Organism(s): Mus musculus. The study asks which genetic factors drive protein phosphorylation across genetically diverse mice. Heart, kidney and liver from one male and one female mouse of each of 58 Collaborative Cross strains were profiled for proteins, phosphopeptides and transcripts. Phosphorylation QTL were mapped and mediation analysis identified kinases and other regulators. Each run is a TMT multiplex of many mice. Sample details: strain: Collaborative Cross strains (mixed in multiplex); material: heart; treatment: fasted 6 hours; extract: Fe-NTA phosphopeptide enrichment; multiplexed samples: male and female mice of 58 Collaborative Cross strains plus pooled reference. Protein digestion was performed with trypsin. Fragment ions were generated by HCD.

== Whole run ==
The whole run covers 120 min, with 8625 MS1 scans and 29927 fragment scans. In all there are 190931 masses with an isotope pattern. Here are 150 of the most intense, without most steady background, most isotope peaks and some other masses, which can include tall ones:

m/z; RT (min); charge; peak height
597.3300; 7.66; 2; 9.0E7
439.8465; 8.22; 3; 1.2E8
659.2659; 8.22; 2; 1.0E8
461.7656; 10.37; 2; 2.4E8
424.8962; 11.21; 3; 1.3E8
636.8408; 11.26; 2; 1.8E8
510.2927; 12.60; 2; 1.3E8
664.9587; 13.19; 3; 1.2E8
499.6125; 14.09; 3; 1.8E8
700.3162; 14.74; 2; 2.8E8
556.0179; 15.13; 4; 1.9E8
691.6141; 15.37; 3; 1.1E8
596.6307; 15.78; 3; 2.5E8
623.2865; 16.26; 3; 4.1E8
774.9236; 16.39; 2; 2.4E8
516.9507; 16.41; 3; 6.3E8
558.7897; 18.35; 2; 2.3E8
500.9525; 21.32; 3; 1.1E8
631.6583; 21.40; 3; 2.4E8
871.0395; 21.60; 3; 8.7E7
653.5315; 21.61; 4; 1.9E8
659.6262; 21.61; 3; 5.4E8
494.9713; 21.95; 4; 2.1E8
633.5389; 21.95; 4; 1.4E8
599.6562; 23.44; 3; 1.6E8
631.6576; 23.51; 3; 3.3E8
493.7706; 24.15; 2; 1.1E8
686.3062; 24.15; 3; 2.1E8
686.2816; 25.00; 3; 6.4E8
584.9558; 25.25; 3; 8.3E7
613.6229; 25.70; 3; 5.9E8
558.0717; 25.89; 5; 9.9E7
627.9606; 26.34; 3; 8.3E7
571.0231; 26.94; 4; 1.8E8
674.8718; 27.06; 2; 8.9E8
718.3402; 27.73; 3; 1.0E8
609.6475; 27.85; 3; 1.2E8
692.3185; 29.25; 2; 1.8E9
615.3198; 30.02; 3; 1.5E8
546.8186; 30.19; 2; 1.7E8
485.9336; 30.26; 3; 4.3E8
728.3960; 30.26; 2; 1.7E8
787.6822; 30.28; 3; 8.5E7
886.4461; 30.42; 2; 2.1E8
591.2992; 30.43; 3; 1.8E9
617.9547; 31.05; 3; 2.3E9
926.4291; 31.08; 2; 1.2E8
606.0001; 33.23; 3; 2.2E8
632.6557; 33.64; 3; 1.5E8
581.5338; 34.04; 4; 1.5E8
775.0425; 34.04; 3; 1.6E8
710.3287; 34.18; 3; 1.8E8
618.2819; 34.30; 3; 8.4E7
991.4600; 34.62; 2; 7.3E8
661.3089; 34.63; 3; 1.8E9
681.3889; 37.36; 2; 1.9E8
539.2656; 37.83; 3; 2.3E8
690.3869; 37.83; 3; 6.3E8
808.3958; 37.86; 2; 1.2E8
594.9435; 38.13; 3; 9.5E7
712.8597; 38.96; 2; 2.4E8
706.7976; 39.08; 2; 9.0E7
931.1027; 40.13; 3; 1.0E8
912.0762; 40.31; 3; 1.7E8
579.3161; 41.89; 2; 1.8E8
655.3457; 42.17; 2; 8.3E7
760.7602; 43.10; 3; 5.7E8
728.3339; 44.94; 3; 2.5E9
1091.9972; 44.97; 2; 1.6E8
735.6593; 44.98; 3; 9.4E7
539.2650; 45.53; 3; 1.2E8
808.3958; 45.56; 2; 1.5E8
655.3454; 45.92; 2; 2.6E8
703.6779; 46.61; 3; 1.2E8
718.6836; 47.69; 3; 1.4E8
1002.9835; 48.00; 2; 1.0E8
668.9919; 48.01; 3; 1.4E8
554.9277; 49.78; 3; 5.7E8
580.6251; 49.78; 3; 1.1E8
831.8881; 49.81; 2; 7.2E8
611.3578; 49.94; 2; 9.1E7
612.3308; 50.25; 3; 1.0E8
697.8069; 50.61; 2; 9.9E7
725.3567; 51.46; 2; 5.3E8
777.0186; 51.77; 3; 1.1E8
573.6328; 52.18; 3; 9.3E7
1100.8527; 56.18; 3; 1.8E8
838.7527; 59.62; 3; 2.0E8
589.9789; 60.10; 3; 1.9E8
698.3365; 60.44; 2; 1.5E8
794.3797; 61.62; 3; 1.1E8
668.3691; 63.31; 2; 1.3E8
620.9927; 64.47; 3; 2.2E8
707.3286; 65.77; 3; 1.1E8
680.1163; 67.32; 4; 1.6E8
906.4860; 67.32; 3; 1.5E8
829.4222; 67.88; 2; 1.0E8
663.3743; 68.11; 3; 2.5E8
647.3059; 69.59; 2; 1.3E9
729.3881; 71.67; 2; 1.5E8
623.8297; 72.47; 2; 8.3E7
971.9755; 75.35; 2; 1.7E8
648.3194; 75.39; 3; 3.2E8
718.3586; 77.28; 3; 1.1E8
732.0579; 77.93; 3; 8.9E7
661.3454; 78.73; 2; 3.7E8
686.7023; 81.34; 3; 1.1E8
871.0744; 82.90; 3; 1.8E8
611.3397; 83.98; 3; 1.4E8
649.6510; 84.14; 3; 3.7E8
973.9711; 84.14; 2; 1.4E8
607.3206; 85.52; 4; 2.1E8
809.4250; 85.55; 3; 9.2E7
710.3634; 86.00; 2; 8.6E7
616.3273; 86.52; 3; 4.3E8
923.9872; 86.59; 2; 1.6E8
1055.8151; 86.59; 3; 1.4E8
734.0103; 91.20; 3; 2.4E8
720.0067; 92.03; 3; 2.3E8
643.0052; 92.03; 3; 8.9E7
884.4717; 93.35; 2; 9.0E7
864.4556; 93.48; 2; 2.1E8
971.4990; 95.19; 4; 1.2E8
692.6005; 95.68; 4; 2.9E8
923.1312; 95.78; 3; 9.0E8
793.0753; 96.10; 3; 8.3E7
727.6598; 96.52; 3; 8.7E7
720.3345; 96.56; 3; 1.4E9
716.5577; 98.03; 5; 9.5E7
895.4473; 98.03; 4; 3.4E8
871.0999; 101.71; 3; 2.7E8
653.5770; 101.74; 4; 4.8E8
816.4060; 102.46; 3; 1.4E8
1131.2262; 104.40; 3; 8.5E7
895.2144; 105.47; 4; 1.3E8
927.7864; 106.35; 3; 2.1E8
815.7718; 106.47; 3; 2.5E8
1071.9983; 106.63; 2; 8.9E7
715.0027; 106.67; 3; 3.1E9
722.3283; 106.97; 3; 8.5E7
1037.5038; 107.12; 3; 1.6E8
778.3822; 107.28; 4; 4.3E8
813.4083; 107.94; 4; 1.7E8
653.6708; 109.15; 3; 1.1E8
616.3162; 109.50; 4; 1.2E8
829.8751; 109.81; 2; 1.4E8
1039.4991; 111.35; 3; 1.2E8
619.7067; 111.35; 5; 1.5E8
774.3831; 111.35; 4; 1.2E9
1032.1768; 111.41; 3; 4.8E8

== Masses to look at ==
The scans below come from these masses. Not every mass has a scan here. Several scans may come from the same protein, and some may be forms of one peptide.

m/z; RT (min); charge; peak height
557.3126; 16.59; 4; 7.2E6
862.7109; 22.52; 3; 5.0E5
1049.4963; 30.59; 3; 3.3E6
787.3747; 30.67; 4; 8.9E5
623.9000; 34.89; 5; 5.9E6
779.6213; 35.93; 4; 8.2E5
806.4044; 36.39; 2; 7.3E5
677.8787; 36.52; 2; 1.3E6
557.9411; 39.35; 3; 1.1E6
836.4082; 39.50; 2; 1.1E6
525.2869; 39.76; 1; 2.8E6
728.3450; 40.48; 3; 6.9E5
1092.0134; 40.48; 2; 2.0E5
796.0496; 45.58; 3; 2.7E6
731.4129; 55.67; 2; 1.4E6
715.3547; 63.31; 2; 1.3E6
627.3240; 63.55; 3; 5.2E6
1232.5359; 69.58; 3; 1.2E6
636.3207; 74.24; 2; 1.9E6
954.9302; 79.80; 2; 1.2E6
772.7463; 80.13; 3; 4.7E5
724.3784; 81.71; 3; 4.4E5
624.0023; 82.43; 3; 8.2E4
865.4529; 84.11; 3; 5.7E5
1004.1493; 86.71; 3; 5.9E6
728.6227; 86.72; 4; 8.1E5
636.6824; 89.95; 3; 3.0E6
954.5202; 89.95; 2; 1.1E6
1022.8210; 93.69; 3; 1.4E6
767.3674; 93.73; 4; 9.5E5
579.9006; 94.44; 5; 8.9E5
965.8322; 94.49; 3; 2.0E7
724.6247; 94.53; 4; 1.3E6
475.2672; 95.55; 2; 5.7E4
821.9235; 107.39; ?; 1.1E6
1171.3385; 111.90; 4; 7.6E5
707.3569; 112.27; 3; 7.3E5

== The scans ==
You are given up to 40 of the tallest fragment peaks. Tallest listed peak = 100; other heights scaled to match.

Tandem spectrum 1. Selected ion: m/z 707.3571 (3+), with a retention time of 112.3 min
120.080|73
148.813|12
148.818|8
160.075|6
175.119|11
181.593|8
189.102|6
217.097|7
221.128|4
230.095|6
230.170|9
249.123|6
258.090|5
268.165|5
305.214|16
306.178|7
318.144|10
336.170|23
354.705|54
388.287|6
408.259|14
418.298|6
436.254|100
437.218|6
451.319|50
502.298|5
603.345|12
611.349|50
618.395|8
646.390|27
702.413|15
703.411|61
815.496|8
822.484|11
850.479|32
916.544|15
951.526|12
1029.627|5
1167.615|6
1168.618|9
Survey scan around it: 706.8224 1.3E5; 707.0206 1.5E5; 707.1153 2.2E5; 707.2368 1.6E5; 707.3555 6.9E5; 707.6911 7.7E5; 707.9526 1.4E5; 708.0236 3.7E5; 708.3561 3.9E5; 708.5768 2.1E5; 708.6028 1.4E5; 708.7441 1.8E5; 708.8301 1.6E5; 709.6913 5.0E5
Peptide call: [TMTpro]-MPLGFTFS[Phospho]FPC[Carbamidomethyl]K[TMTpro], 0.95
From: Hexokinase-1 (Hk1, P17710)
Fragment ions: 451.319 y1 | 611.349 y2 | 306.178 y2^2 | 354.705 y3^2 | 436.254 b1 | 646.390 b3 | 703.411 b4 | 850.479 b5 | 951.526 b6 | 1167.615 b8-H3PO4 | 408.259 a1 | 618.395 a3 | 822.484 a5 | 221.128 internal-FT-CO | 230.095 internal-PC[Carbamidomethyl]-CO | 249.123 internal-FT | 258.090 internal-PC[Carbamidomethyl] | 268.165 internal-PLG | 120.080 immonium F | 305.214 tag ion

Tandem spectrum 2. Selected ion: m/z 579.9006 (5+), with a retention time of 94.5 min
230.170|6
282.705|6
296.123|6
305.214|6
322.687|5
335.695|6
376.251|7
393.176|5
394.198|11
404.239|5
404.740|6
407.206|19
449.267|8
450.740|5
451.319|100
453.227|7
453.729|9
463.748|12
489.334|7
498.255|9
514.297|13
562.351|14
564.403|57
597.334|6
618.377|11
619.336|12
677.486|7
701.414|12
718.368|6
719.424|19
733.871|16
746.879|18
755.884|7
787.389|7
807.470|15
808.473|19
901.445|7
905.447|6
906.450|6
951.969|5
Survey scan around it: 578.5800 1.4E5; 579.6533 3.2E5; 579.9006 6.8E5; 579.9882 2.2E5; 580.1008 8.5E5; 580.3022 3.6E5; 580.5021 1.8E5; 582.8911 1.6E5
Peptide call: [TMTpro]-GSTS[Phospho]PDLLMHQGPPDTAEIIK[TMTpro], 0.80; else [TMTpro]-GST[Phospho]SPDLLMHQGPPDTAEIIK[TMTpro], 0.10
Too few site-determining ions to place the modification firmly.
From: Alpha-ketoglutarate dehydrogenase component 4 (Kgd4, Q9CQX8)
Fragment ions under the best match: 451.319 y1 | 564.403 y2 | 282.705 y2^2 | 677.486 y3 | 449.267 b2 | 619.336 b4-H3PO4 | 755.884 b12-H3PO4^2 | 305.214 tag ion

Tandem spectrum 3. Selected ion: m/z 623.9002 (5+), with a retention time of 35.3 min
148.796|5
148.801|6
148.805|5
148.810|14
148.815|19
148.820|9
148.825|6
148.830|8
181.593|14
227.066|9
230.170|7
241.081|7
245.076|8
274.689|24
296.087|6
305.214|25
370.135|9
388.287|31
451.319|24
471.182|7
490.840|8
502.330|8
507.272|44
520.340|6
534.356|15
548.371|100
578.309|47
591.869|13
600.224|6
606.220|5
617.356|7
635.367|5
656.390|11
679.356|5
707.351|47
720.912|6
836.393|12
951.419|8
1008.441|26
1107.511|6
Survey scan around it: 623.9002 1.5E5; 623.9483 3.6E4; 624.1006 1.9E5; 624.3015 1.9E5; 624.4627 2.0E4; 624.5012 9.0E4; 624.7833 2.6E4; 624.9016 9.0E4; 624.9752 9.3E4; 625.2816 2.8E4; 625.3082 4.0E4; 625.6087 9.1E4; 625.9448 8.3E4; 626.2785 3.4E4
Peptide call: [TMTpro]-SDAEEDGVTGS[Phospho]QDEEDSK[TMTpro]PK[TMTpro], 0.70; else [TMTpro]-SDAEEDGVT[Phospho]GSQDEEDSK[TMTpro]PK[TMTpro], 0.25
Too few site-determining ions to place the modification firmly.
From: Calnexin (Canx, P35564)
Fragment ions under the best match: 451.319 y1 | 548.371 y2 | 274.689 y2^2 | 490.840 y3^2 | 534.356 y4^2 | 591.869 y5^2 | 656.390 y6^2 | 720.912 y7^2 | 507.272 b2 | 578.309 b3 | 707.351 b4 | 836.393 b5 | 951.419 b6 | 1008.441 b7 | 1107.511 b8 | 679.356 a4 | 227.066 internal-ED-H2O | 245.076 internal-ED | 502.330 internal-SK[TMTpro]-H2O | 520.340 internal-SK[TMTpro] | 617.356 internal-DSK[TMTpro]-H2O | 635.367 internal-DSK[TMTpro] | 305.214 tag ion

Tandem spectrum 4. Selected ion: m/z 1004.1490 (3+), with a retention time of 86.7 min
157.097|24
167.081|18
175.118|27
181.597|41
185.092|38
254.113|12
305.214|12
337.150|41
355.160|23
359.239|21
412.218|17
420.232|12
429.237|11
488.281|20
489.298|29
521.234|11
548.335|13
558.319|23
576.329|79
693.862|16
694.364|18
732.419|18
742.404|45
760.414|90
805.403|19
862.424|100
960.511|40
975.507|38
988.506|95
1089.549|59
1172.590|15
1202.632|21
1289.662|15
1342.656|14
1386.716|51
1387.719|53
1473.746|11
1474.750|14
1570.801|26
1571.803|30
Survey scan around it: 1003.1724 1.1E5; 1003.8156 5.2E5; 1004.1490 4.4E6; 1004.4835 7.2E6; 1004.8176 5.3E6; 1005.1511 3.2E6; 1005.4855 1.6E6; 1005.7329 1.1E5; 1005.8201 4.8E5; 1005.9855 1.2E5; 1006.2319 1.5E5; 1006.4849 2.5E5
Peptide call: unidentified

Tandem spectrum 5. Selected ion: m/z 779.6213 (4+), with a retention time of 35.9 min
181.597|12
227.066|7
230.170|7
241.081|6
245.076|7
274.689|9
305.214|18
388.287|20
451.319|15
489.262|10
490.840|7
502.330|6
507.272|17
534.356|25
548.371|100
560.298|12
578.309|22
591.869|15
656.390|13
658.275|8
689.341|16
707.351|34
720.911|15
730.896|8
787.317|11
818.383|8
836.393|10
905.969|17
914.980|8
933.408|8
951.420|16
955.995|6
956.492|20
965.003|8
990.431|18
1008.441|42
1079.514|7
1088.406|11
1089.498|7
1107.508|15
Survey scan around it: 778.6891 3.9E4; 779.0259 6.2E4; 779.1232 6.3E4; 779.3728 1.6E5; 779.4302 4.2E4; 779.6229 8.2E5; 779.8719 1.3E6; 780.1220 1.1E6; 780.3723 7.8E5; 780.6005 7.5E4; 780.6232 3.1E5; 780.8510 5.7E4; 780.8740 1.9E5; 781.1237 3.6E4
Peptide call: [TMTpro]-SDAEEDGVTGS[Phospho]QDEEDSK[TMTpro]PK[TMTpro], 0.60; else [TMTpro]-S[Phospho]DAEEDGVTGSQDEEDSK[TMTpro]PK[TMTpro], 0.20; else [TMTpro]-SDAEEDGVT[Phospho]GSQDEEDSK[TMTpro]PK[TMTpro], 0.15
Too few site-determining ions to place the modification firmly.
From: Calnexin (Canx, P35564)
Fragment ions under the best match: 451.319 y1 | 548.371 y2 | 274.689 y2^2 | 490.840 y3^2 | 534.356 y4^2 | 591.869 y5^2 | 656.390 y6^2 | 720.911 y7^2 | 507.272 b2 | 578.309 b3 | 707.351 b4 | 836.393 b5 | 951.420 b6 | 1008.441 b7 | 1107.508 b8 | 955.995 y12-H3PO4^2 | 489.262 b2-H2O | 560.298 b3-H2O | 689.341 b4-H2O | 818.383 b5-H2O | 933.408 b6-H2O | 990.431 b7-H2O | 1089.498 b8-H2O | 1079.514 a8 | 227.066 internal-ED-H2O | 245.076 internal-ED | 305.214 tag ion

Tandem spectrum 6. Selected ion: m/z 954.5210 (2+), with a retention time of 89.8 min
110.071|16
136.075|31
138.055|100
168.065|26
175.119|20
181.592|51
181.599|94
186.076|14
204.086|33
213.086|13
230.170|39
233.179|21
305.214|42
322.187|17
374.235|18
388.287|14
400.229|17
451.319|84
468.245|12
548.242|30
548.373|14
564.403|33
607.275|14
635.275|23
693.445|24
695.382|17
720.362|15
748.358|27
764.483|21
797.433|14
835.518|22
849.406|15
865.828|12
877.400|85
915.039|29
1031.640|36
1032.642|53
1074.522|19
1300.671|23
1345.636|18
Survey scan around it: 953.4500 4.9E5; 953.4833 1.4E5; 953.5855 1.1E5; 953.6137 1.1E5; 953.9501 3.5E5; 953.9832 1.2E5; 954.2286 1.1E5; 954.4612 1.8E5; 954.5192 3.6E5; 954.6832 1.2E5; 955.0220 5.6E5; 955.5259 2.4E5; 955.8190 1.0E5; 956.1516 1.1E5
Peptide call: [TMTpro]-Y[Phospho]SLEPVAAELK[TMTpro], 0.90; else [TMTpro]-YS[Phospho]LEPVAAELK[TMTpro], 0.10
Too few site-determining ions to place the modification firmly.
From: Phosphoglycerate kinase 1 (Pgk1, P09411)
Fragment ions under the best match: 451.319 y1 | 564.403 y2 | 693.445 y3 | 764.483 y4 | 835.518 y5 | 1031.640 y7 | 548.242 b1 | 635.275 b2 | 748.358 b3 | 877.400 b4 | 607.275 a2 | 720.362 a3 | 849.406 a4 | 468.245 internal-PVAAE | 136.075 immonium Y | 305.214 tag ion

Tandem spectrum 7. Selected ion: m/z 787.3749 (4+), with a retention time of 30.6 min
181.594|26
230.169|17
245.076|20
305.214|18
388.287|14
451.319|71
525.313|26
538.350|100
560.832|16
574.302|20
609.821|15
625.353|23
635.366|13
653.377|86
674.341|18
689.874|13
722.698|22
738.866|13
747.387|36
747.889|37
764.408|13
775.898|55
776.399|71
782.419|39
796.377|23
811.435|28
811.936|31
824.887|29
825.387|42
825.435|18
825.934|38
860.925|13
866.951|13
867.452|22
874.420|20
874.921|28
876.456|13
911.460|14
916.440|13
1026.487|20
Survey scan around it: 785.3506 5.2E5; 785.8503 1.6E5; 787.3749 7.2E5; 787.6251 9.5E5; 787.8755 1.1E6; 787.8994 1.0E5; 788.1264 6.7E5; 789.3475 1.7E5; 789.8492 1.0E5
Peptide call: [TMTpro]-QK[TMTpro]S[Phospho]DAEEDGVTGSQDEEDSK[TMTpro], 0.99
From: Calnexin (Canx, P35564)
Fragment ions: 451.319 y1 | 538.350 y2 | 653.377 y3 | 782.419 y4 | 911.460 y5 | 1026.487 y6 | 574.302 b4^2 | 609.821 b5^2 | 674.341 b6^2 | 738.866 b7^2 | 796.377 b8^2 | 824.887 b9^2 | 874.420 b10^2 | 635.366 y3-H2O | 764.408 y4-H2O | 525.313 b4-H3PO4^2 | 560.832 b5-H3PO4^2 | 625.353 b6-H3PO4^2 | 689.874 b7-H3PO4^2 | 747.387 b8-H3PO4^2 | 775.898 b9-H3PO4^2 | 825.435 b10-H3PO4^2 | 245.076 internal-ED | 305.214 tag ion | 747.889 b8-H3PO4^2 13C | 776.399 b9-H3PO4^2 13C | 825.387 b9^2 13C | 874.921 b10^2 13C

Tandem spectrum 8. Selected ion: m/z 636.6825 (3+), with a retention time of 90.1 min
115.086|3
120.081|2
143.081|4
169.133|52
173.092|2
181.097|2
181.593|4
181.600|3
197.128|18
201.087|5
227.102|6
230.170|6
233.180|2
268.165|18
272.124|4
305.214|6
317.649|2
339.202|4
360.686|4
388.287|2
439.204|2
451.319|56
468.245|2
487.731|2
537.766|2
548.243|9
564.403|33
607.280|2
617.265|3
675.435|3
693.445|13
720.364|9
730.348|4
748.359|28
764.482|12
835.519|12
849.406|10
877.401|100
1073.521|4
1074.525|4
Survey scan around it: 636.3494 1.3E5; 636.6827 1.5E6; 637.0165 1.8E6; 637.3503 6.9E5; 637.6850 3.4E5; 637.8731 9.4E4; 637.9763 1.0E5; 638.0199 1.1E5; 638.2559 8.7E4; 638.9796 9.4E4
Same neutral mass as scan 6, at another charge and at about the same time. Recurring here: scan 6's b1, b3, b4, y1, y2, y3, y4 and y5.
Peptide call: [TMTpro]-Y[Phospho]SLEPVAAELK[TMTpro], 0.99
From: Phosphoglycerate kinase 1 (Pgk1, P09411)
Fragment ions: 451.319 y1 | 564.403 y2 | 693.445 y3 | 764.482 y4 | 835.519 y5 | 548.243 b1 | 748.359 b3 | 877.401 b4 | 1073.521 b6 | 675.435 y3-H2O | 617.265 b2-H2O | 730.348 b3-H2O | 607.280 a2 | 720.364 a3 | 849.406 a4 | 115.086 internal-AA-CO | 143.081 internal-AA | 169.133 internal-PV-CO | 173.092 internal-AE-CO | 197.128 internal-PV | 201.087 internal-AE | 227.102 internal-EP | 268.165 internal-PVA | 272.124 internal-AAE | 339.202 internal-PVAA | 468.245 internal-PVAAE | 305.214 tag ion | 1074.525 b6 13C

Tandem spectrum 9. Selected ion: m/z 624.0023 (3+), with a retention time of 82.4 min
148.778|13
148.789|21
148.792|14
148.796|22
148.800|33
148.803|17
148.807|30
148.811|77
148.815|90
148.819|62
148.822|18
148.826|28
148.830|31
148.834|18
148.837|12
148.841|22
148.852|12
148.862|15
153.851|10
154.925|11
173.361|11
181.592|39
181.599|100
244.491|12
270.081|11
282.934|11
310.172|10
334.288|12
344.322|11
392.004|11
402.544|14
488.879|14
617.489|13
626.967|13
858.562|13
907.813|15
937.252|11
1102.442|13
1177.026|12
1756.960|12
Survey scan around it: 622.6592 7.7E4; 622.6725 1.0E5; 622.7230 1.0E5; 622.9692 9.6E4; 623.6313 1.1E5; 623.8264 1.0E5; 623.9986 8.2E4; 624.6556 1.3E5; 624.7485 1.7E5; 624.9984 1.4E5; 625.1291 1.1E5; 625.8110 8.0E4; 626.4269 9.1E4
Peptide call: unassigned

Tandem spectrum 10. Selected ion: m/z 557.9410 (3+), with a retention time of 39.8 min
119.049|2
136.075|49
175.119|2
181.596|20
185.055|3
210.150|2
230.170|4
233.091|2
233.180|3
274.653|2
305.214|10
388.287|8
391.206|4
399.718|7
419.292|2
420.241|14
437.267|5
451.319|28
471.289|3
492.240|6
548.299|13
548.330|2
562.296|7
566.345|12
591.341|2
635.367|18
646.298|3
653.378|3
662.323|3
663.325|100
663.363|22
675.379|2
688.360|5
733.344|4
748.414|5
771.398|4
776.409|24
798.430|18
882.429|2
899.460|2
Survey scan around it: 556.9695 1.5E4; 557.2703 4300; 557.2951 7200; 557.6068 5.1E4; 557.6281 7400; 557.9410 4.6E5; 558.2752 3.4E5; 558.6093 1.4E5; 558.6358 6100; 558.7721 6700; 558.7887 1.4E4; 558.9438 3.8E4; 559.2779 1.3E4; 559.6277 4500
Peptide call: [TMTpro]-DQDLYS[Phospho]DK[TMTpro], 0.99
From: Oxysterol-binding protein-related protein 8 (Osbpl8, B9EJ86)
Fragment ions: 451.319 y1 | 566.345 y2 | 733.344 y3 | 420.241 b1 | 548.299 b2 | 663.325 b3 | 776.409 b4 | 548.330 y2-H2O | 635.367 y3-H3PO4 | 798.430 y4-H3PO4 | 399.718 y4-H3PO4^2 | 646.298 b3-NH3 | 748.414 a4 | 136.075 immonium Y | 305.214 tag ion

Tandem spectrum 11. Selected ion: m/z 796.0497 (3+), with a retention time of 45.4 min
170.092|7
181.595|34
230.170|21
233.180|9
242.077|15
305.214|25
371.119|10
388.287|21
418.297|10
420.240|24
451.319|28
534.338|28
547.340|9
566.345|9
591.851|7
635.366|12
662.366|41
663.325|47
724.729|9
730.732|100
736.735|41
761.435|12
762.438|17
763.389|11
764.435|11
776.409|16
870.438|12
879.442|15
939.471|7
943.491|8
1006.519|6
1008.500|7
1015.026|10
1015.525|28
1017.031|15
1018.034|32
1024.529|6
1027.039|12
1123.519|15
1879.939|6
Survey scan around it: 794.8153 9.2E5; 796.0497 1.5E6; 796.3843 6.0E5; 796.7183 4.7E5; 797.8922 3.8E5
Against scan 10, this peptide measures about 714.33 Da heavier. Shared peaks include scan 10's b1, b3, b4, y1 and y2.
Peptide call: [TMTpro]-DQDLYS[Phospho]DK[TMTpro]S[Phospho]DK[TMTpro], 0.99
From: Oxysterol-binding protein-related protein 8 (Osbpl8, B9EJ86)
Fragment ions: 451.319 y1 | 566.345 y2 | 420.240 b1 | 663.325 b3 | 776.409 b4 | 939.471 b5 | 635.366 y3-H3PO4 | 534.338 y4-H3PO4^2 | 591.851 y5-H3PO4^2 | 1008.500 b6-H3PO4 | 1123.519 b7-H3PO4 | 763.389 precursor-H3PO4^3 | 305.214 tag ion

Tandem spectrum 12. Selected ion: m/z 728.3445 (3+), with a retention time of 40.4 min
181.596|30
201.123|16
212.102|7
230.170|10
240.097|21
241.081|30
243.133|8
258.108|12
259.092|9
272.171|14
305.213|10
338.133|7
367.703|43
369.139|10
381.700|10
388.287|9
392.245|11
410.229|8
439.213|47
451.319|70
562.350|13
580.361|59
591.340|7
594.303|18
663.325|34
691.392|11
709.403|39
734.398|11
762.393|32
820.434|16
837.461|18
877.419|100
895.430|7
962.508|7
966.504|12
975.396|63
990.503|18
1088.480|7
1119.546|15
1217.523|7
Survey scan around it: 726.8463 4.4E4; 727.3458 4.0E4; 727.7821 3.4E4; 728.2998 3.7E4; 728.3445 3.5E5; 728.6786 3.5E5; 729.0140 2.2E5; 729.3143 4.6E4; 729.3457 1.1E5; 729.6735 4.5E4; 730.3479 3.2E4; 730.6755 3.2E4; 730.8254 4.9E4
Peptide call: [TMTpro]-SSDS[Phospho]VDIEEQEEK[TMTpro], 0.98
From: Telomere-associated protein RIF1 (Rif1, Q6PR54)
Fragment ions: 451.319 y1 | 580.361 y2 | 709.403 y3 | 837.461 y4 | 966.504 y5 | 392.245 b1 | 594.303 b3 | 975.396 b6 | 1088.480 b7 | 1217.523 b8 | 562.350 y2-H2O | 691.392 y3-H2O | 820.434 y4-NH3 | 410.229 y4-H2O^2 | 663.325 b4-H3PO4 | 762.393 b5-H3PO4 | 877.419 b6-H3PO4 | 990.503 b7-H3PO4 | 1119.546 b8-H3PO4 | 240.097 internal-EQ-H2O | 241.081 internal-EE-H2O | 243.133 internal-IE | 258.108 internal-EQ | 259.092 internal-EE | 305.213 tag ion

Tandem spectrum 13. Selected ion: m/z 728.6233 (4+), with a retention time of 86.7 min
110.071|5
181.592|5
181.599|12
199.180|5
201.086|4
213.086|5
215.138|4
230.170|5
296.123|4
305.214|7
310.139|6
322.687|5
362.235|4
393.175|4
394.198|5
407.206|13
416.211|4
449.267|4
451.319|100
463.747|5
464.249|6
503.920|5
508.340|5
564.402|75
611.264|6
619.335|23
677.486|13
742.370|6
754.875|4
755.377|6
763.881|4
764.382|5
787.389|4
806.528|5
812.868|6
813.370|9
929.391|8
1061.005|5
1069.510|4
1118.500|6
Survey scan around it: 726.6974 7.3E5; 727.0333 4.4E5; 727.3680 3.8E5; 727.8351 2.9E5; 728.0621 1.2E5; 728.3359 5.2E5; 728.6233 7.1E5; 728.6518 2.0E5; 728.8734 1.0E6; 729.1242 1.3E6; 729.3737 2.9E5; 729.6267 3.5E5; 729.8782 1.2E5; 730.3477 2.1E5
Peptide call: [TMTpro]-GSTS[Phospho]PDLLM[Oxidation]HQGPPDTAEIIK[TMTpro], 0.70; else [TMTpro]-GST[Phospho]SPDLLM[Oxidation]HQGPPDTAEIIK[TMTpro], 0.15
Too few site-determining ions to place the modification firmly.
From: Alpha-ketoglutarate dehydrogenase component 4 (Kgd4, Q9CQX8)
Fragment ions under the best match: 451.319 y1 | 564.402 y2 | 677.486 y3 | 806.528 y4 | 362.235 b1 | 449.267 b2 | 929.391 b6 | 812.868 b12^2 | 619.335 b4-H3PO4 | 763.881 b12-H3PO4^2 | 201.086 internal-AE | 213.086 internal-PD | 310.139 internal-PPD | 611.264 internal-PPDTAE | 110.071 immonium H | 305.214 tag ion | 764.382 b12-H3PO4^2 13C | 813.370 b12^2 13C

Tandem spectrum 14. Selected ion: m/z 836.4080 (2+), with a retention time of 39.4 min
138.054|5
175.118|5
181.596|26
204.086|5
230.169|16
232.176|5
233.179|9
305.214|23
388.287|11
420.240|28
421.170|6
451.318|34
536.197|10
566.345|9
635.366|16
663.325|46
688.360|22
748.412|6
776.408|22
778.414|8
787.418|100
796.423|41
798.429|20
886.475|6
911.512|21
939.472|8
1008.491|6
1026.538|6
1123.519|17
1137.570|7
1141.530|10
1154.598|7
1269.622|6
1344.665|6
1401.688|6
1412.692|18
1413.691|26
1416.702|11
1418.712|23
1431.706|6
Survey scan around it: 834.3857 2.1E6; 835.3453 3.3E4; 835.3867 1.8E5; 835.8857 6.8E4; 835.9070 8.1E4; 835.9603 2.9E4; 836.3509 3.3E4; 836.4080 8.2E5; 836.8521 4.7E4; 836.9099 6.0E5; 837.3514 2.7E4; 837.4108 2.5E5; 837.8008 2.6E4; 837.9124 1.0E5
Same neutral mass as scan 10, at another charge and at about the same time. The peaks in common include scan 10's b1, b3, b4, y1 and y2.
Peptide call: [TMTpro]-DQDLYS[Phospho]DK[TMTpro], 0.99
From: Oxysterol-binding protein-related protein 8 (Osbpl8, B9EJ86)
Fragment ions: 451.318 y1 | 566.345 y2 | 420.240 b1 | 663.325 b3 | 776.408 b4 | 939.472 b5 | 635.366 y3-H3PO4 | 798.429 y4-H3PO4 | 911.512 y5-H3PO4 | 1026.538 y6-H3PO4 | 1154.598 y7-H3PO4 | 1008.491 b6-H3PO4 | 1123.519 b7-H3PO4 | 748.412 a4 | 787.418 precursor-H3PO4^2 | 305.214 tag ion

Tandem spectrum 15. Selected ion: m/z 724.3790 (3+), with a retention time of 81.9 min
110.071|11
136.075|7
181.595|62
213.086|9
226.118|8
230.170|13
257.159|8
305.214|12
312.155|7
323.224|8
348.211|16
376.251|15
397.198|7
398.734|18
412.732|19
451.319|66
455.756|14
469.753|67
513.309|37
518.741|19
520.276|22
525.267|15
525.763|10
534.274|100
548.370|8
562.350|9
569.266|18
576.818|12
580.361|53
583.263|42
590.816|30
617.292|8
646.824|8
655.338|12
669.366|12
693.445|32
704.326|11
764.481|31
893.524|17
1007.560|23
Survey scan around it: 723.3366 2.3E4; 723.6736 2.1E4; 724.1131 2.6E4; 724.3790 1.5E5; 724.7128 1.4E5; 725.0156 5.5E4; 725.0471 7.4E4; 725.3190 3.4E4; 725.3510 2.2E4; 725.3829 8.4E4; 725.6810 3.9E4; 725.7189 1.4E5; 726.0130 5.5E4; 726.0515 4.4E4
Peptide call: [TMTpro]-AHLS[Phospho]ENELEALEK[TMTpro], 0.99
From: RNA-binding protein 10 (Rbm10, Q99KG3)
Fragment ions: 451.319 y1 | 580.361 y2 | 693.445 y3 | 764.481 y4 | 893.524 y5 | 376.251 b1 | 513.309 b2 | 257.159 b2^2 | 397.198 b4^2 | 518.741 b6^2 | 583.263 b7^2 | 704.326 b9^2 | 562.350 y2-H2O | 348.211 b4-H3PO4^2 | 412.732 b5-H3PO4^2 | 469.753 b6-H3PO4^2 | 534.274 b7-H3PO4^2 | 590.816 b8-H3PO4^2 | 655.338 b9-H3PO4^2 | 110.071 immonium H | 305.214 tag ion

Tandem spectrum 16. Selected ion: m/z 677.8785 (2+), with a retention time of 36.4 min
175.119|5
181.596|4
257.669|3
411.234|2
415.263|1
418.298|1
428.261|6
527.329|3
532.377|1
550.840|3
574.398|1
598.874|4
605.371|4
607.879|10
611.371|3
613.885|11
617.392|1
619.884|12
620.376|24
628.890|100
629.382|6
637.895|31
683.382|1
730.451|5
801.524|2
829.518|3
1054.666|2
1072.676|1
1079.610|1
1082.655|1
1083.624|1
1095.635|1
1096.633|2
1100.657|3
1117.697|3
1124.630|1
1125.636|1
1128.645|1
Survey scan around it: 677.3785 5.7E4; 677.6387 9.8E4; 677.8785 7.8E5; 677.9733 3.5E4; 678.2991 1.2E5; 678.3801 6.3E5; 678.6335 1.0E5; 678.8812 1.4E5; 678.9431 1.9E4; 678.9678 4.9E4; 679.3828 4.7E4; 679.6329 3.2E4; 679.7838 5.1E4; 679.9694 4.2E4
Peptide call: [TMTpro]-LRSS[Phospho]VPGVR, 0.55; else [TMTpro]-LRS[Phospho]SVPGVR, 0.45
Too few site-determining ions to place the modification firmly.
From: Vimentin (Vim, P20152)
Fragment ions under the best match: 175.119 y1 | 428.261 y4 | 527.329 y5 | 418.298 b1 | 574.398 b2 | 411.234 y4-NH3 | 683.382 y7-H3PO4 | 730.451 b4-H3PO4 | 829.518 b5-H3PO4 | 415.263 b5-H3PO4^2 | 1082.655 b8-H3PO4 | 628.890 precursor-H3PO4^2

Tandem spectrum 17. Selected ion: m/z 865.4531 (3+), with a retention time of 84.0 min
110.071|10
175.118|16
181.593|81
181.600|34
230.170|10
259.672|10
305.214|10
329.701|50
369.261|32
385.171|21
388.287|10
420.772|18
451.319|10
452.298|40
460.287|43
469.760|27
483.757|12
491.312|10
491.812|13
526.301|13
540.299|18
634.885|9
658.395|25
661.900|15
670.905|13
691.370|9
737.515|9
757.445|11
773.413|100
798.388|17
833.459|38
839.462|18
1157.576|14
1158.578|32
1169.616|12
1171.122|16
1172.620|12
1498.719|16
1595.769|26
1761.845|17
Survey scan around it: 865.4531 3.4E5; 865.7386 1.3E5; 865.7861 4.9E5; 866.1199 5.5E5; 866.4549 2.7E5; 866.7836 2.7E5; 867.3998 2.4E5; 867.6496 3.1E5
Peptide call: [TMTpro]-GRAS[Phospho]PLLLSSAPATDPTDAITR, 0.90
From: DISP complex protein LRCH3 (Lrch3, Q8BVU0)
Fragment ions: 175.118 y1 | 460.287 y4 | 773.413 y7 | 1157.576 y11 | 259.672 b2^2 | 483.757 b6^2 | 540.299 b7^2 | 658.395 b4-H3PO4 | 329.701 b4-H3PO4^2 | 491.312 b7-H3PO4^2 | 634.885 b10-H3PO4^2 | 385.171 internal-PATD | 305.214 tag ion

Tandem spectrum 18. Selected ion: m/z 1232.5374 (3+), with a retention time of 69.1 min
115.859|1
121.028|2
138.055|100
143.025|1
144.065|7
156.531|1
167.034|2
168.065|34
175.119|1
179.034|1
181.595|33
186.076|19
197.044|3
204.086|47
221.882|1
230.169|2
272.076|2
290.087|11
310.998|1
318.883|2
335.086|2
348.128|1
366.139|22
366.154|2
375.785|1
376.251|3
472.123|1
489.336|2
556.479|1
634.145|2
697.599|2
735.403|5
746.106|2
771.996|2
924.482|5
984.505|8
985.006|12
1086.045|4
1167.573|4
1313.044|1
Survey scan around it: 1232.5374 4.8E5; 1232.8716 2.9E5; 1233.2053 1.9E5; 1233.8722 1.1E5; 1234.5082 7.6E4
Peptide call: unidentified

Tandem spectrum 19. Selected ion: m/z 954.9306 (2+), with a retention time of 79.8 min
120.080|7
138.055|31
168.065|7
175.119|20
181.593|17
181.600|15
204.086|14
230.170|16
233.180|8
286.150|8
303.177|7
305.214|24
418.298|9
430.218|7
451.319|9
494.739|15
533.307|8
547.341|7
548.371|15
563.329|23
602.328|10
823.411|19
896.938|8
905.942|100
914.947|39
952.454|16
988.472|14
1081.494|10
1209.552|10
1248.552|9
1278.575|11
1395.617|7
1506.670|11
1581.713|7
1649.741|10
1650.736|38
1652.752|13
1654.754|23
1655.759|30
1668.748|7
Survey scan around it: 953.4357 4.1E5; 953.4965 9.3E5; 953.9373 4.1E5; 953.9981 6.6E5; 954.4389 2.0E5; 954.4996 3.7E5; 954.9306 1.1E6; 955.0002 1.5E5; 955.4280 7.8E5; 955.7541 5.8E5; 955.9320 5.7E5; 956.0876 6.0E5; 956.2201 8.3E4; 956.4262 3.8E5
Peptide call: [TMTpro]-PMS[Phospho]QEEMEFIQR, 0.99
From: Alpha-ketoglutarate dehydrogenase component 4 (Kgd4, Q9CQX8)
Fragment ions: 175.119 y1 | 303.177 y2 | 563.329 y4 | 823.411 y6 | 952.454 y7 | 1081.494 y8 | 1209.552 y9 | 533.307 b2 | 286.150 y2-NH3 | 1278.575 y10-H3PO4 | 602.328 b3-H3PO4 | 988.472 b6-H3PO4 | 1248.552 b8-H3PO4 | 1395.617 b9-H3PO4 | 905.942 precursor-H3PO4^2 | 120.080 immonium F | 305.214 tag ion

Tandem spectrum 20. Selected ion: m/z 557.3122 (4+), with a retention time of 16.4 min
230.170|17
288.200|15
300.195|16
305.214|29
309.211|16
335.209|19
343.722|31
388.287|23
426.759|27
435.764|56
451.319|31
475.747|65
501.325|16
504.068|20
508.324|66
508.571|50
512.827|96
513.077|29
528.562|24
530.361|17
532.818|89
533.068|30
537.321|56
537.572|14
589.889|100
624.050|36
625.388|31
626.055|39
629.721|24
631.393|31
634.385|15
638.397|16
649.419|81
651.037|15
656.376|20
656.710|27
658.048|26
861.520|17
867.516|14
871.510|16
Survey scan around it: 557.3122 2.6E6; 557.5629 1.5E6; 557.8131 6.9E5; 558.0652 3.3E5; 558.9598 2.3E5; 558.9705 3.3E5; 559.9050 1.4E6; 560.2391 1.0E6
Peptide call: [TMTpro]-RRS[Phospho]PS[Phospho]PK[TMTpro]PTK[TMTpro], 0.60
From: RNA-binding protein with serine-rich domain 1 (Rnps1, Q99M28), if the peptide is right
Fragment ions: 451.319 y1 | 649.419 y3 | 589.889 y5^2 | 309.211 b2^2 | 343.722 b3-H3PO4^2 | 475.747 b5-H3PO4^2 | 532.818 precursor-H3PO4^4 | 305.214 tag ion | 533.068 precursor-H3PO4^4 13C

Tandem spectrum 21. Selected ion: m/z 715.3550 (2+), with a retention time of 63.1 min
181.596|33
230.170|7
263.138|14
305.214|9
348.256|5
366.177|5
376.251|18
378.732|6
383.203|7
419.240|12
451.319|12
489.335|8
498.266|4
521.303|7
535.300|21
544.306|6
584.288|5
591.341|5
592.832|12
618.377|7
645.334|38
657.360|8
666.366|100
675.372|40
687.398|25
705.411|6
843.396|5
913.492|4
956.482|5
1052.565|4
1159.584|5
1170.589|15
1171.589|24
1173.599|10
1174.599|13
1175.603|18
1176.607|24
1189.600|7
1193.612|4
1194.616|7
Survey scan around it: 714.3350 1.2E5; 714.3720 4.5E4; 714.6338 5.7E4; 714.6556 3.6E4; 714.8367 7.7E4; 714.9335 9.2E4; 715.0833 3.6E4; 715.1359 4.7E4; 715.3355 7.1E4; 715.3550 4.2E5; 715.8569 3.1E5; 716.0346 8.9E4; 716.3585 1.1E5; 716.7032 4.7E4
Peptide call: [TMTpro]-ALES[Phospho]PERPF, 0.99
From: Phosphoglycerate kinase 1 (Pgk1, P09411)
Fragment ions: 263.138 y2 | 419.240 y3 | 645.334 y5 | 376.251 b1 | 489.335 b2 | 618.377 b3 | 584.288 b7^2 | 843.396 y7-H3PO4 | 956.482 y8-H3PO4 | 687.398 b4-H3PO4 | 913.492 b6-H3PO4 | 535.300 b7-H3PO4^2 | 348.256 a1 | 666.366 precursor-H3PO4^2 | 383.203 internal-PER | 305.214 tag ion

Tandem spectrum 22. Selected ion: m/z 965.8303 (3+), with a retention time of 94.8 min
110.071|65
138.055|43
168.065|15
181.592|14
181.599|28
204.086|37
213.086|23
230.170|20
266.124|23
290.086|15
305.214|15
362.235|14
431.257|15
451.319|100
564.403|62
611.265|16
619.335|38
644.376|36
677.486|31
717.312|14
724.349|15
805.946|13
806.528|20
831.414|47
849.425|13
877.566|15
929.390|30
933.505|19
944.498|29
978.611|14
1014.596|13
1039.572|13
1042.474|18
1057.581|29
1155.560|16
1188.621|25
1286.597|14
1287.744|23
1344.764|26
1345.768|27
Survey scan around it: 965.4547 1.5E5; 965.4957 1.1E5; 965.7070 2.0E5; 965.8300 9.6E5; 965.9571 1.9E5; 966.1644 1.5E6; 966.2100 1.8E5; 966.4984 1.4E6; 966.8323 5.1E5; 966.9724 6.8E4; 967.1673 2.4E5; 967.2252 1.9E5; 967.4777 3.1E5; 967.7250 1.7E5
Peptide call: [TMTpro]-GS[Phospho]TSPDLLMHQGPPDTAEIIK[TMTpro], 0.65; else [TMTpro]-GSTS[Phospho]PDLLMHQGPPDTAEIIK[TMTpro], 0.30; else [TMTpro]-GST[Phospho]SPDLLMHQGPPDTAEIIK[TMTpro], 0.05
Too few site-determining ions to place the modification firmly.
From: Alpha-ketoglutarate dehydrogenase component 4 (Kgd4, Q9CQX8)
Fragment ions under the best match: 451.319 y1 | 564.403 y2 | 677.486 y3 | 806.528 y4 | 877.566 y5 | 978.611 y6 | 1287.744 y9 | 644.376 y9^2 | 1344.764 y10 | 362.235 b1 | 717.312 b4 | 929.390 b6 | 1042.474 b7 | 1155.560 b8 | 1286.597 b9 | 431.257 b2-H3PO4 | 619.335 b4-H3PO4 | 831.414 b6-H3PO4 | 944.498 b7-H3PO4 | 1057.581 b8-H3PO4 | 1188.621 b9-H3PO4 | 213.086 internal-PD | 266.124 internal-HQ | 611.265 internal-PPDTAE | 110.071 immonium H | 305.214 tag ion | 1345.768 y10 13C

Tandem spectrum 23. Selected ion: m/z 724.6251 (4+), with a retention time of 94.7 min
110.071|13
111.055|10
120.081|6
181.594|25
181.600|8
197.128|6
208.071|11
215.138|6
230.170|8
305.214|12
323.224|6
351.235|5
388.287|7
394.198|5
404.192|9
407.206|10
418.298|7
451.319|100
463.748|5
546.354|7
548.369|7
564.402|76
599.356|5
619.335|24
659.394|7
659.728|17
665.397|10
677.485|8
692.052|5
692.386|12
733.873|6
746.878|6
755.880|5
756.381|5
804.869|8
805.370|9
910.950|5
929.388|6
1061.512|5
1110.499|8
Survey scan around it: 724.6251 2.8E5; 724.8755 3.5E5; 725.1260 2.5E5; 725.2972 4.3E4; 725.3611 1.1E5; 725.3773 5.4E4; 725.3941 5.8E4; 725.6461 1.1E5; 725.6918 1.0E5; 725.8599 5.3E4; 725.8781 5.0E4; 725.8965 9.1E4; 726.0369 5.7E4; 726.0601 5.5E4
Peptide call: [TMTpro]-GSTS[Phospho]PDLLMHQGPPDTAEIIK[TMTpro], 0.65; else [TMTpro]-GS[Phospho]TSPDLLMHQGPPDTAEIIK[TMTpro], 0.10; else [TMTpro]-GST[Phospho]SPDLLMHQGPPDTAEIIK[TMTpro], 0.10
Too few site-determining ions to place the modification firmly.
From: Alpha-ketoglutarate dehydrogenase component 4 (Kgd4, Q9CQX8)
Fragment ions under the best match: 451.319 y1 | 564.402 y2 | 677.485 y3 | 929.388 b6 | 804.869 b12^2 | 619.335 b4-H3PO4 | 755.880 b12-H3PO4^2 | 110.071 immonium H | 305.214 tag ion | 756.381 b12-H3PO4^2 13C | 805.370 b12^2 13C

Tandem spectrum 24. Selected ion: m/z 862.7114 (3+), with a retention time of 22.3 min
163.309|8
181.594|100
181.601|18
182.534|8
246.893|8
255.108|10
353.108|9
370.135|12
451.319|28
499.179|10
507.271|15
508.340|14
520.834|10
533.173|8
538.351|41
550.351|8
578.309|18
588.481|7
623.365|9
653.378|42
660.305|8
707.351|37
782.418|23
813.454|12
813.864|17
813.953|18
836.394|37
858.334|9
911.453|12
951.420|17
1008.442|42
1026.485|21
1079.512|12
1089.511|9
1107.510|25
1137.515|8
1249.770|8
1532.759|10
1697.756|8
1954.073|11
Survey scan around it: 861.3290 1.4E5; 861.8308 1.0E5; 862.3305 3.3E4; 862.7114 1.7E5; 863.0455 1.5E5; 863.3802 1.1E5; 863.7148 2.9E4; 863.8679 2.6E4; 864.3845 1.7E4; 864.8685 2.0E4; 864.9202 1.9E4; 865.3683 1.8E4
Against scan 7, this peptide measures about 560.36 Da lighter. Shared peaks include that scan's y1, y2, y3, y4, y5 and y6.
Peptide call: [TMTpro]-SDAEEDGVTGS[Phospho]QDEEDSK[TMTpro], 0.55; else [TMTpro]-SDAEEDGVT[Phospho]GSQDEEDSK[TMTpro], 0.45
Too few site-determining ions to place the modification firmly.
From: Calnexin (Canx, P35564)
Fragment ions under the best match: 451.319 y1 | 538.351 y2 | 653.378 y3 | 782.418 y4 | 911.453 y5 | 1026.485 y6 | 507.271 b2 | 578.309 b3 | 707.351 b4 | 836.394 b5 | 951.420 b6 | 1008.442 b7 | 1107.510 b8 | 1137.515 y7-NH3 | 1079.512 a8

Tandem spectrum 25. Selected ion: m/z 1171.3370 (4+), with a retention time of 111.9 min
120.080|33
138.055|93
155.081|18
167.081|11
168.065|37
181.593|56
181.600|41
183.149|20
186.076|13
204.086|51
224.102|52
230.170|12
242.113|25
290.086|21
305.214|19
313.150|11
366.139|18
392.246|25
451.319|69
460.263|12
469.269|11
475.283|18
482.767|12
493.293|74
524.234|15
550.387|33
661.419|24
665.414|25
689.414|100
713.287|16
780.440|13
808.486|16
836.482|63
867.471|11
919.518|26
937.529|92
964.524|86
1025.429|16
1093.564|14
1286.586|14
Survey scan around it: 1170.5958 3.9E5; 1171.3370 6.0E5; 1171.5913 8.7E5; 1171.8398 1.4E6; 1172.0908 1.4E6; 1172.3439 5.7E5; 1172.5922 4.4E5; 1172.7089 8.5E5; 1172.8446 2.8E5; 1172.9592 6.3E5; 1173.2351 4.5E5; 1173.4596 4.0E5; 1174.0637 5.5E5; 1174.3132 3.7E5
Peptide call: [TMTpro]-STPVFTPGSLPIPSQPEFSHDIFIPS[Phospho]PSLEEPSDDVK[TMTpro], 0.35; else [TMTpro]-STPVFTPGS[Phospho]LPIPSQPEFSHDIFIPSPSLEEPSDDVK[TMTpro], 0.25; else [TMTpro]-STPVFTPGSLPIPSQPEFSHDIFIPSPS[Phospho]LEEPSDDVK[TMTpro], 0.10; else [TMTpro]-STPVFTPGSLPIPSQPEFS[Phospho]HDIFIPSPSLEEPSDDVK[TMTpro], 0.10
Too few site-determining ions to place the modification firmly.
From: TP53-binding protein 1 (Tp53bp1, P70399), if the peptide is right
Fragment ions under the best match: 451.319 y1 | 550.387 y2 | 665.414 y3 | 780.440 y4 | 867.471 y5 | 964.524 y6 | 482.767 y6^2 | 1093.564 y7 | 392.246 b1 | 493.293 b2 | 689.414 b4 | 836.482 b5 | 937.529 b6 | 475.283 b2-H2O | 919.518 b6-H2O | 661.419 a4 | 808.486 a5 | 155.081 internal-PG | 224.102 internal-PGS-H2O | 242.113 internal-PGS | 313.150 internal-PSQ | 713.287 internal-PEFSHD | 120.080 immonium F | 305.214 tag ion

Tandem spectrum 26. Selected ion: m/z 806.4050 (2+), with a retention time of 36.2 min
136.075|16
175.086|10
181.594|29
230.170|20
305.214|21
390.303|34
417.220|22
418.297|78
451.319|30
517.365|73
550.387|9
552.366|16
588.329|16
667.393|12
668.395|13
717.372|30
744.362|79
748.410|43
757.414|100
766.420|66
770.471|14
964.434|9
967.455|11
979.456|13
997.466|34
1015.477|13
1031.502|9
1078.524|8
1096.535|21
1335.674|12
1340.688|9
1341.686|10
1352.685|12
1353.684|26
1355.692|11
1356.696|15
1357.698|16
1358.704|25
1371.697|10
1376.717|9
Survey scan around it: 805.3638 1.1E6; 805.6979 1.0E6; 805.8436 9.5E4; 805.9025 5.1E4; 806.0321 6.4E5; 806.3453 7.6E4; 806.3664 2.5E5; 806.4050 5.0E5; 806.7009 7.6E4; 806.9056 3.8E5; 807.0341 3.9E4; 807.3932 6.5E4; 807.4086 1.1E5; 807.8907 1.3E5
Peptide call: [TMTpro]-IVPSS[Phospho]PTEQGGR, 0.70; else [TMTpro]-IVPS[Phospho]SPTEQGGR, 0.10
Too few site-determining ions to place the modification firmly.
From: TP53-binding protein 1 (Tp53bp1, P70399), if the peptide is right
Fragment ions under the best match: 417.220 y4 | 744.362 y7 | 418.297 b1 | 517.365 b2 | 997.466 y10-H3PO4 | 1096.535 y11-H3PO4 | 770.471 b5-H3PO4 | 390.303 a1 | 757.414 precursor-H3PO4^2 | 305.214 tag ion

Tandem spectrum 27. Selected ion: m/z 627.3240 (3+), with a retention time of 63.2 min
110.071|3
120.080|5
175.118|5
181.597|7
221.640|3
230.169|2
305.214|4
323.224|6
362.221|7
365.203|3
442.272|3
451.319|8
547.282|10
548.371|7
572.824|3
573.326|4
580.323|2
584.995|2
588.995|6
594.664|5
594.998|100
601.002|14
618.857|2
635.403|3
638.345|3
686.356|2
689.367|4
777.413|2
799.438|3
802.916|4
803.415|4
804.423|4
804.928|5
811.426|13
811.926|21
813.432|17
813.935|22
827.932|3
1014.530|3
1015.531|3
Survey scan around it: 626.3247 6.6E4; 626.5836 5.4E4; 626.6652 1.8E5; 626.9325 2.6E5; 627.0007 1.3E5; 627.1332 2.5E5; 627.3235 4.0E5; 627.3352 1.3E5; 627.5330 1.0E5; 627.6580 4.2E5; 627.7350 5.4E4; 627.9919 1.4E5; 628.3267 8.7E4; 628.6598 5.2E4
Peptide call: [TMTpro]-TYS[Phospho]LGSALRPSTSR, 0.35; else [TMTpro]-T[Phospho]YSLGSALRPSTSR, 0.20
Too few site-determining ions to place the modification firmly.
From: Vimentin (Vim, P20152), if the peptide is right
Fragment ions under the best match: 175.118 y1 | 547.282 y5 | 572.824 y11^2 | 686.356 y6-NH3 | 799.438 y7-NH3 | 1014.530 y10-NH3 | 638.345 b3-H3PO4 | 594.664 precursor-H3PO4^3 | 305.214 tag ion | 1015.531 y10-NH3 13C

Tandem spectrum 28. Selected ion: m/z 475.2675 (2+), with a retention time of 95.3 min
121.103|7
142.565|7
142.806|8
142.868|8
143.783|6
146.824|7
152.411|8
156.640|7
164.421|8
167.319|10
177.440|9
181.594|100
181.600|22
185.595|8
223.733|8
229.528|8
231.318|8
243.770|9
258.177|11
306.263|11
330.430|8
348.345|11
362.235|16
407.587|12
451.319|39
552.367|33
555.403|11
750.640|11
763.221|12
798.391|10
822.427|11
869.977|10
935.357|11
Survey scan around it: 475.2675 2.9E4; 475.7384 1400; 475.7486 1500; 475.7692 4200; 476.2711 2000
Peptide call: none found

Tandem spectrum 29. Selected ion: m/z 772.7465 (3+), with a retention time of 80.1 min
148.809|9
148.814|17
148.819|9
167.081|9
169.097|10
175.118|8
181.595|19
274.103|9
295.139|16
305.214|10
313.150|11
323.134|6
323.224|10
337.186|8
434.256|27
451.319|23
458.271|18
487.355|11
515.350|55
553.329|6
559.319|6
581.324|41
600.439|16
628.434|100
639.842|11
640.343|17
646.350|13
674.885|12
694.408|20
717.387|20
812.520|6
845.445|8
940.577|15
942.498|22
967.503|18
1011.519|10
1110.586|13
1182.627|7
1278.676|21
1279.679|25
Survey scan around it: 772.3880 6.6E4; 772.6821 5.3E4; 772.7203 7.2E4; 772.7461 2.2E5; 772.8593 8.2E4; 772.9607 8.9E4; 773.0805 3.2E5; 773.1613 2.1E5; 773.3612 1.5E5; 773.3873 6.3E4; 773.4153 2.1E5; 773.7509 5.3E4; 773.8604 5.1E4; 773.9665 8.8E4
Peptide call: [TMTpro]-PLLPSQPAVS[Phospho]PQASTPVSR, 0.99
From: TP53-binding protein 1 (Tp53bp1, P70399)
Fragment ions: 175.118 y1 | 458.271 y4 | 559.319 y5 | 646.350 y6 | 717.387 y7 | 845.445 y8 | 942.498 y9 | 515.350 b2 | 628.434 b3 | 812.520 b5 | 940.577 b6 | 1011.519 y10-H3PO4 | 1110.586 y11-H3PO4 | 1278.676 y13-H3PO4 | 639.842 y13-H3PO4^2 | 487.355 a2 | 600.439 a3 | 169.097 internal-PA | 295.139 internal-PSQ-H2O | 313.150 internal-PSQ | 305.214 tag ion | 1279.679 y13-H3PO4 13C

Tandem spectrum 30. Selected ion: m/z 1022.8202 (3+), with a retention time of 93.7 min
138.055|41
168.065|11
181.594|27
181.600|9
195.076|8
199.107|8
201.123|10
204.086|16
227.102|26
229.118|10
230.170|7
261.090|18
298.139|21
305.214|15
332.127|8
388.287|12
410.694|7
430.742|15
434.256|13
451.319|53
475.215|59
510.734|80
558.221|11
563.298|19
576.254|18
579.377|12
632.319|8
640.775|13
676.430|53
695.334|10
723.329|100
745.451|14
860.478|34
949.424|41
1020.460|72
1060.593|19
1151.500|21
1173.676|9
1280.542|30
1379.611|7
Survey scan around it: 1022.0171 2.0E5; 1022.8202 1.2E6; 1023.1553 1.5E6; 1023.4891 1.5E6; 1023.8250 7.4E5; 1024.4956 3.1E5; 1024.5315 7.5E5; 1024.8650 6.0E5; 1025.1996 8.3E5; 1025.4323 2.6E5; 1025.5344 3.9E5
Peptide call: [TMTpro]-EEC[Carbamidomethyl]PEAMEVETSVISIDS[Phospho]PQK[TMTpro], 0.99
From: TP53-binding protein 1 (Tp53bp1, P70399)
Fragment ions: 451.319 y1 | 579.377 y2 | 676.430 y3 | 434.256 b1 | 563.298 b2 | 723.329 b3 | 949.424 b5 | 1020.460 b6 | 1151.500 b7 | 1280.542 b8 | 1379.611 b9 | 745.451 y4-H3PO4 | 860.478 y5-H3PO4 | 430.742 y5-H3PO4^2 | 1060.593 y7-H3PO4 | 1173.676 y8-H3PO4 | 695.334 a3 | 199.107 internal-PE-CO | 201.123 internal-IS | 227.102 internal-PE | 229.118 internal-EV | 261.090 internal-ME | 298.139 internal-PEA | 332.127 internal-EAM | 558.221 internal-PEAME | 305.214 tag ion

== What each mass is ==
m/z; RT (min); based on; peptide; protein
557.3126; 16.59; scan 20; [TMTpro]-RRS[Phospho]PS[Phospho]PK[TMTpro]PTK[TMTpro] (uncertain); Rnps1, if the peptide is right
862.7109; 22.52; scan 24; [TMTpro]-SDAEEDGVTGS[Phospho]QDEEDSK[TMTpro] (site uncertain); Canx
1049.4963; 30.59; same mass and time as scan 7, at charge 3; [TMTpro]-QK[TMTpro]S[Phospho]DAEEDGVTGSQDEEDSK[TMTpro]; Canx
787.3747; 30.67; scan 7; [TMTpro]-QK[TMTpro]S[Phospho]DAEEDGVTGSQDEEDSK[TMTpro]; Canx
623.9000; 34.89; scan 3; [TMTpro]-SDAEEDGVTGS[Phospho]QDEEDSK[TMTpro]PK[TMTpro] (site uncertain); Canx
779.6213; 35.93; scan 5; [TMTpro]-SDAEEDGVTGS[Phospho]QDEEDSK[TMTpro]PK[TMTpro] (site uncertain); Canx
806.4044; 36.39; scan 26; [TMTpro]-IVPSS[Phospho]PTEQGGR (uncertain); Tp53bp1, if the peptide is right
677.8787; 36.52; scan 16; [TMTpro]-LRSS[Phospho]VPGVR (site uncertain); Vim
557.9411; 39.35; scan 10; [TMTpro]-DQDLYS[Phospho]DK[TMTpro]; Osbpl8
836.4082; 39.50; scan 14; [TMTpro]-DQDLYS[Phospho]DK[TMTpro]; Osbpl8
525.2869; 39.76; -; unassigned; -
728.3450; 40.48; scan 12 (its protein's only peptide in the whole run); [TMTpro]-SSDS[Phospho]VDIEEQEEK[TMTpro]; Rif1 (rests on one peptide)
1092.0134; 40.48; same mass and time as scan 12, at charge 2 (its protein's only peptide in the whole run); [TMTpro]-SSDS[Phospho]VDIEEQEEK[TMTpro]; Rif1 (rests on one peptide)
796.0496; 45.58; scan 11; [TMTpro]-DQDLYS[Phospho]DK[TMTpro]S[Phospho]DK[TMTpro]; Osbpl8
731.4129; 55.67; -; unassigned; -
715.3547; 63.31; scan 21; [TMTpro]-ALES[Phospho]PERPF; Pgk1
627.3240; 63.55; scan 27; [TMTpro]-TYS[Phospho]LGSALRPSTSR (only a guess); Vim, if the peptide is right
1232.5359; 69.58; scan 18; unassigned; -
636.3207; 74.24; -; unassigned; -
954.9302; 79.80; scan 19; [TMTpro]-PMS[Phospho]QEEMEFIQR; Kgd4
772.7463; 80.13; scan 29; [TMTpro]-PLLPSQPAVS[Phospho]PQASTPVSR; Tp53bp1
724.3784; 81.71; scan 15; [TMTpro]-AHLS[Phospho]ENELEALEK[TMTpro]; Rbm10
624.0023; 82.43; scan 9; unassigned; -
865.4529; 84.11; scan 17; [TMTpro]-GRAS[Phospho]PLLLSSAPATDPTDAITR; Lrch3
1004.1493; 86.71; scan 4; unassigned; -
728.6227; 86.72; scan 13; [TMTpro]-GSTS[Phospho]PDLLM[Oxidation]HQGPPDTAEIIK[TMTpro] (site uncertain); Kgd4
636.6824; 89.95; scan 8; [TMTpro]-Y[Phospho]SLEPVAAELK[TMTpro]; Pgk1
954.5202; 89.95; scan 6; [TMTpro]-Y[Phospho]SLEPVAAELK[TMTpro] (site uncertain); Pgk1
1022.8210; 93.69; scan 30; [TMTpro]-EEC[Carbamidomethyl]PEAMEVETSVISIDS[Phospho]PQK[TMTpro]; Tp53bp1
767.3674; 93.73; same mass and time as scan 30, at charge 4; [TMTpro]-EEC[Carbamidomethyl]PEAMEVETSVISIDS[Phospho]PQK[TMTpro]; Tp53bp1
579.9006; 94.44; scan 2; [TMTpro]-GSTS[Phospho]PDLLMHQGPPDTAEIIK[TMTpro] (site uncertain); Kgd4
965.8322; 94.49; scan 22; [TMTpro]-GS[Phospho]TSPDLLMHQGPPDTAEIIK[TMTpro] (site uncertain); Kgd4
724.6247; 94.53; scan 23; [TMTpro]-GSTS[Phospho]PDLLMHQGPPDTAEIIK[TMTpro] (site uncertain); Kgd4
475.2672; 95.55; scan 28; unassigned; -
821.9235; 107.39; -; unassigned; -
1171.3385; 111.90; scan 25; [TMTpro]-STPVFTPGSLPIPSQPEFSHDIFIPS[Phospho]PSLEEPSDDVK[TMTpro] (only a guess); Tp53bp1, if the peptide is right
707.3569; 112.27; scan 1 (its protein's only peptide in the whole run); [TMTpro]-MPLGFTFS[Phospho]FPC[Carbamidomethyl]K[TMTpro]; Hk1 (rests on one peptide)

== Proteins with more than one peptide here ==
- Scans 2, 13, 19, 22 and 23: 2 peptides of Alpha-ketoglutarate dehydrogenase component 4 (Kgd4, Q9CQX8). These scans cover residues 57-77 and 87-98 of its 102 residues.
- Scans 3, 5, 7 and 24: 3 peptides of Calnexin (Canx, P35564). These scans cover residues 551-572 of its 591 residues.
- Scans 6, 8 and 21: 2 peptides of Phosphoglycerate kinase 1 (Pgk1, P09411). These scans cover residues 76-86 and 200-208 of its 417 residues.
- Scans 10, 11 and 14: 2 peptides of Oxysterol-binding protein-related protein 8 (Osbpl8, B9EJ86). These scans cover residues 323-333 of its 889 residues.
- Scans 29 and 30: 2 peptides of TP53-binding protein 1 (Tp53bp1, P70399). These scans cover residues 420-438 and 702-722 of its 1969 residues. Scans 25 and 26 may belong here too.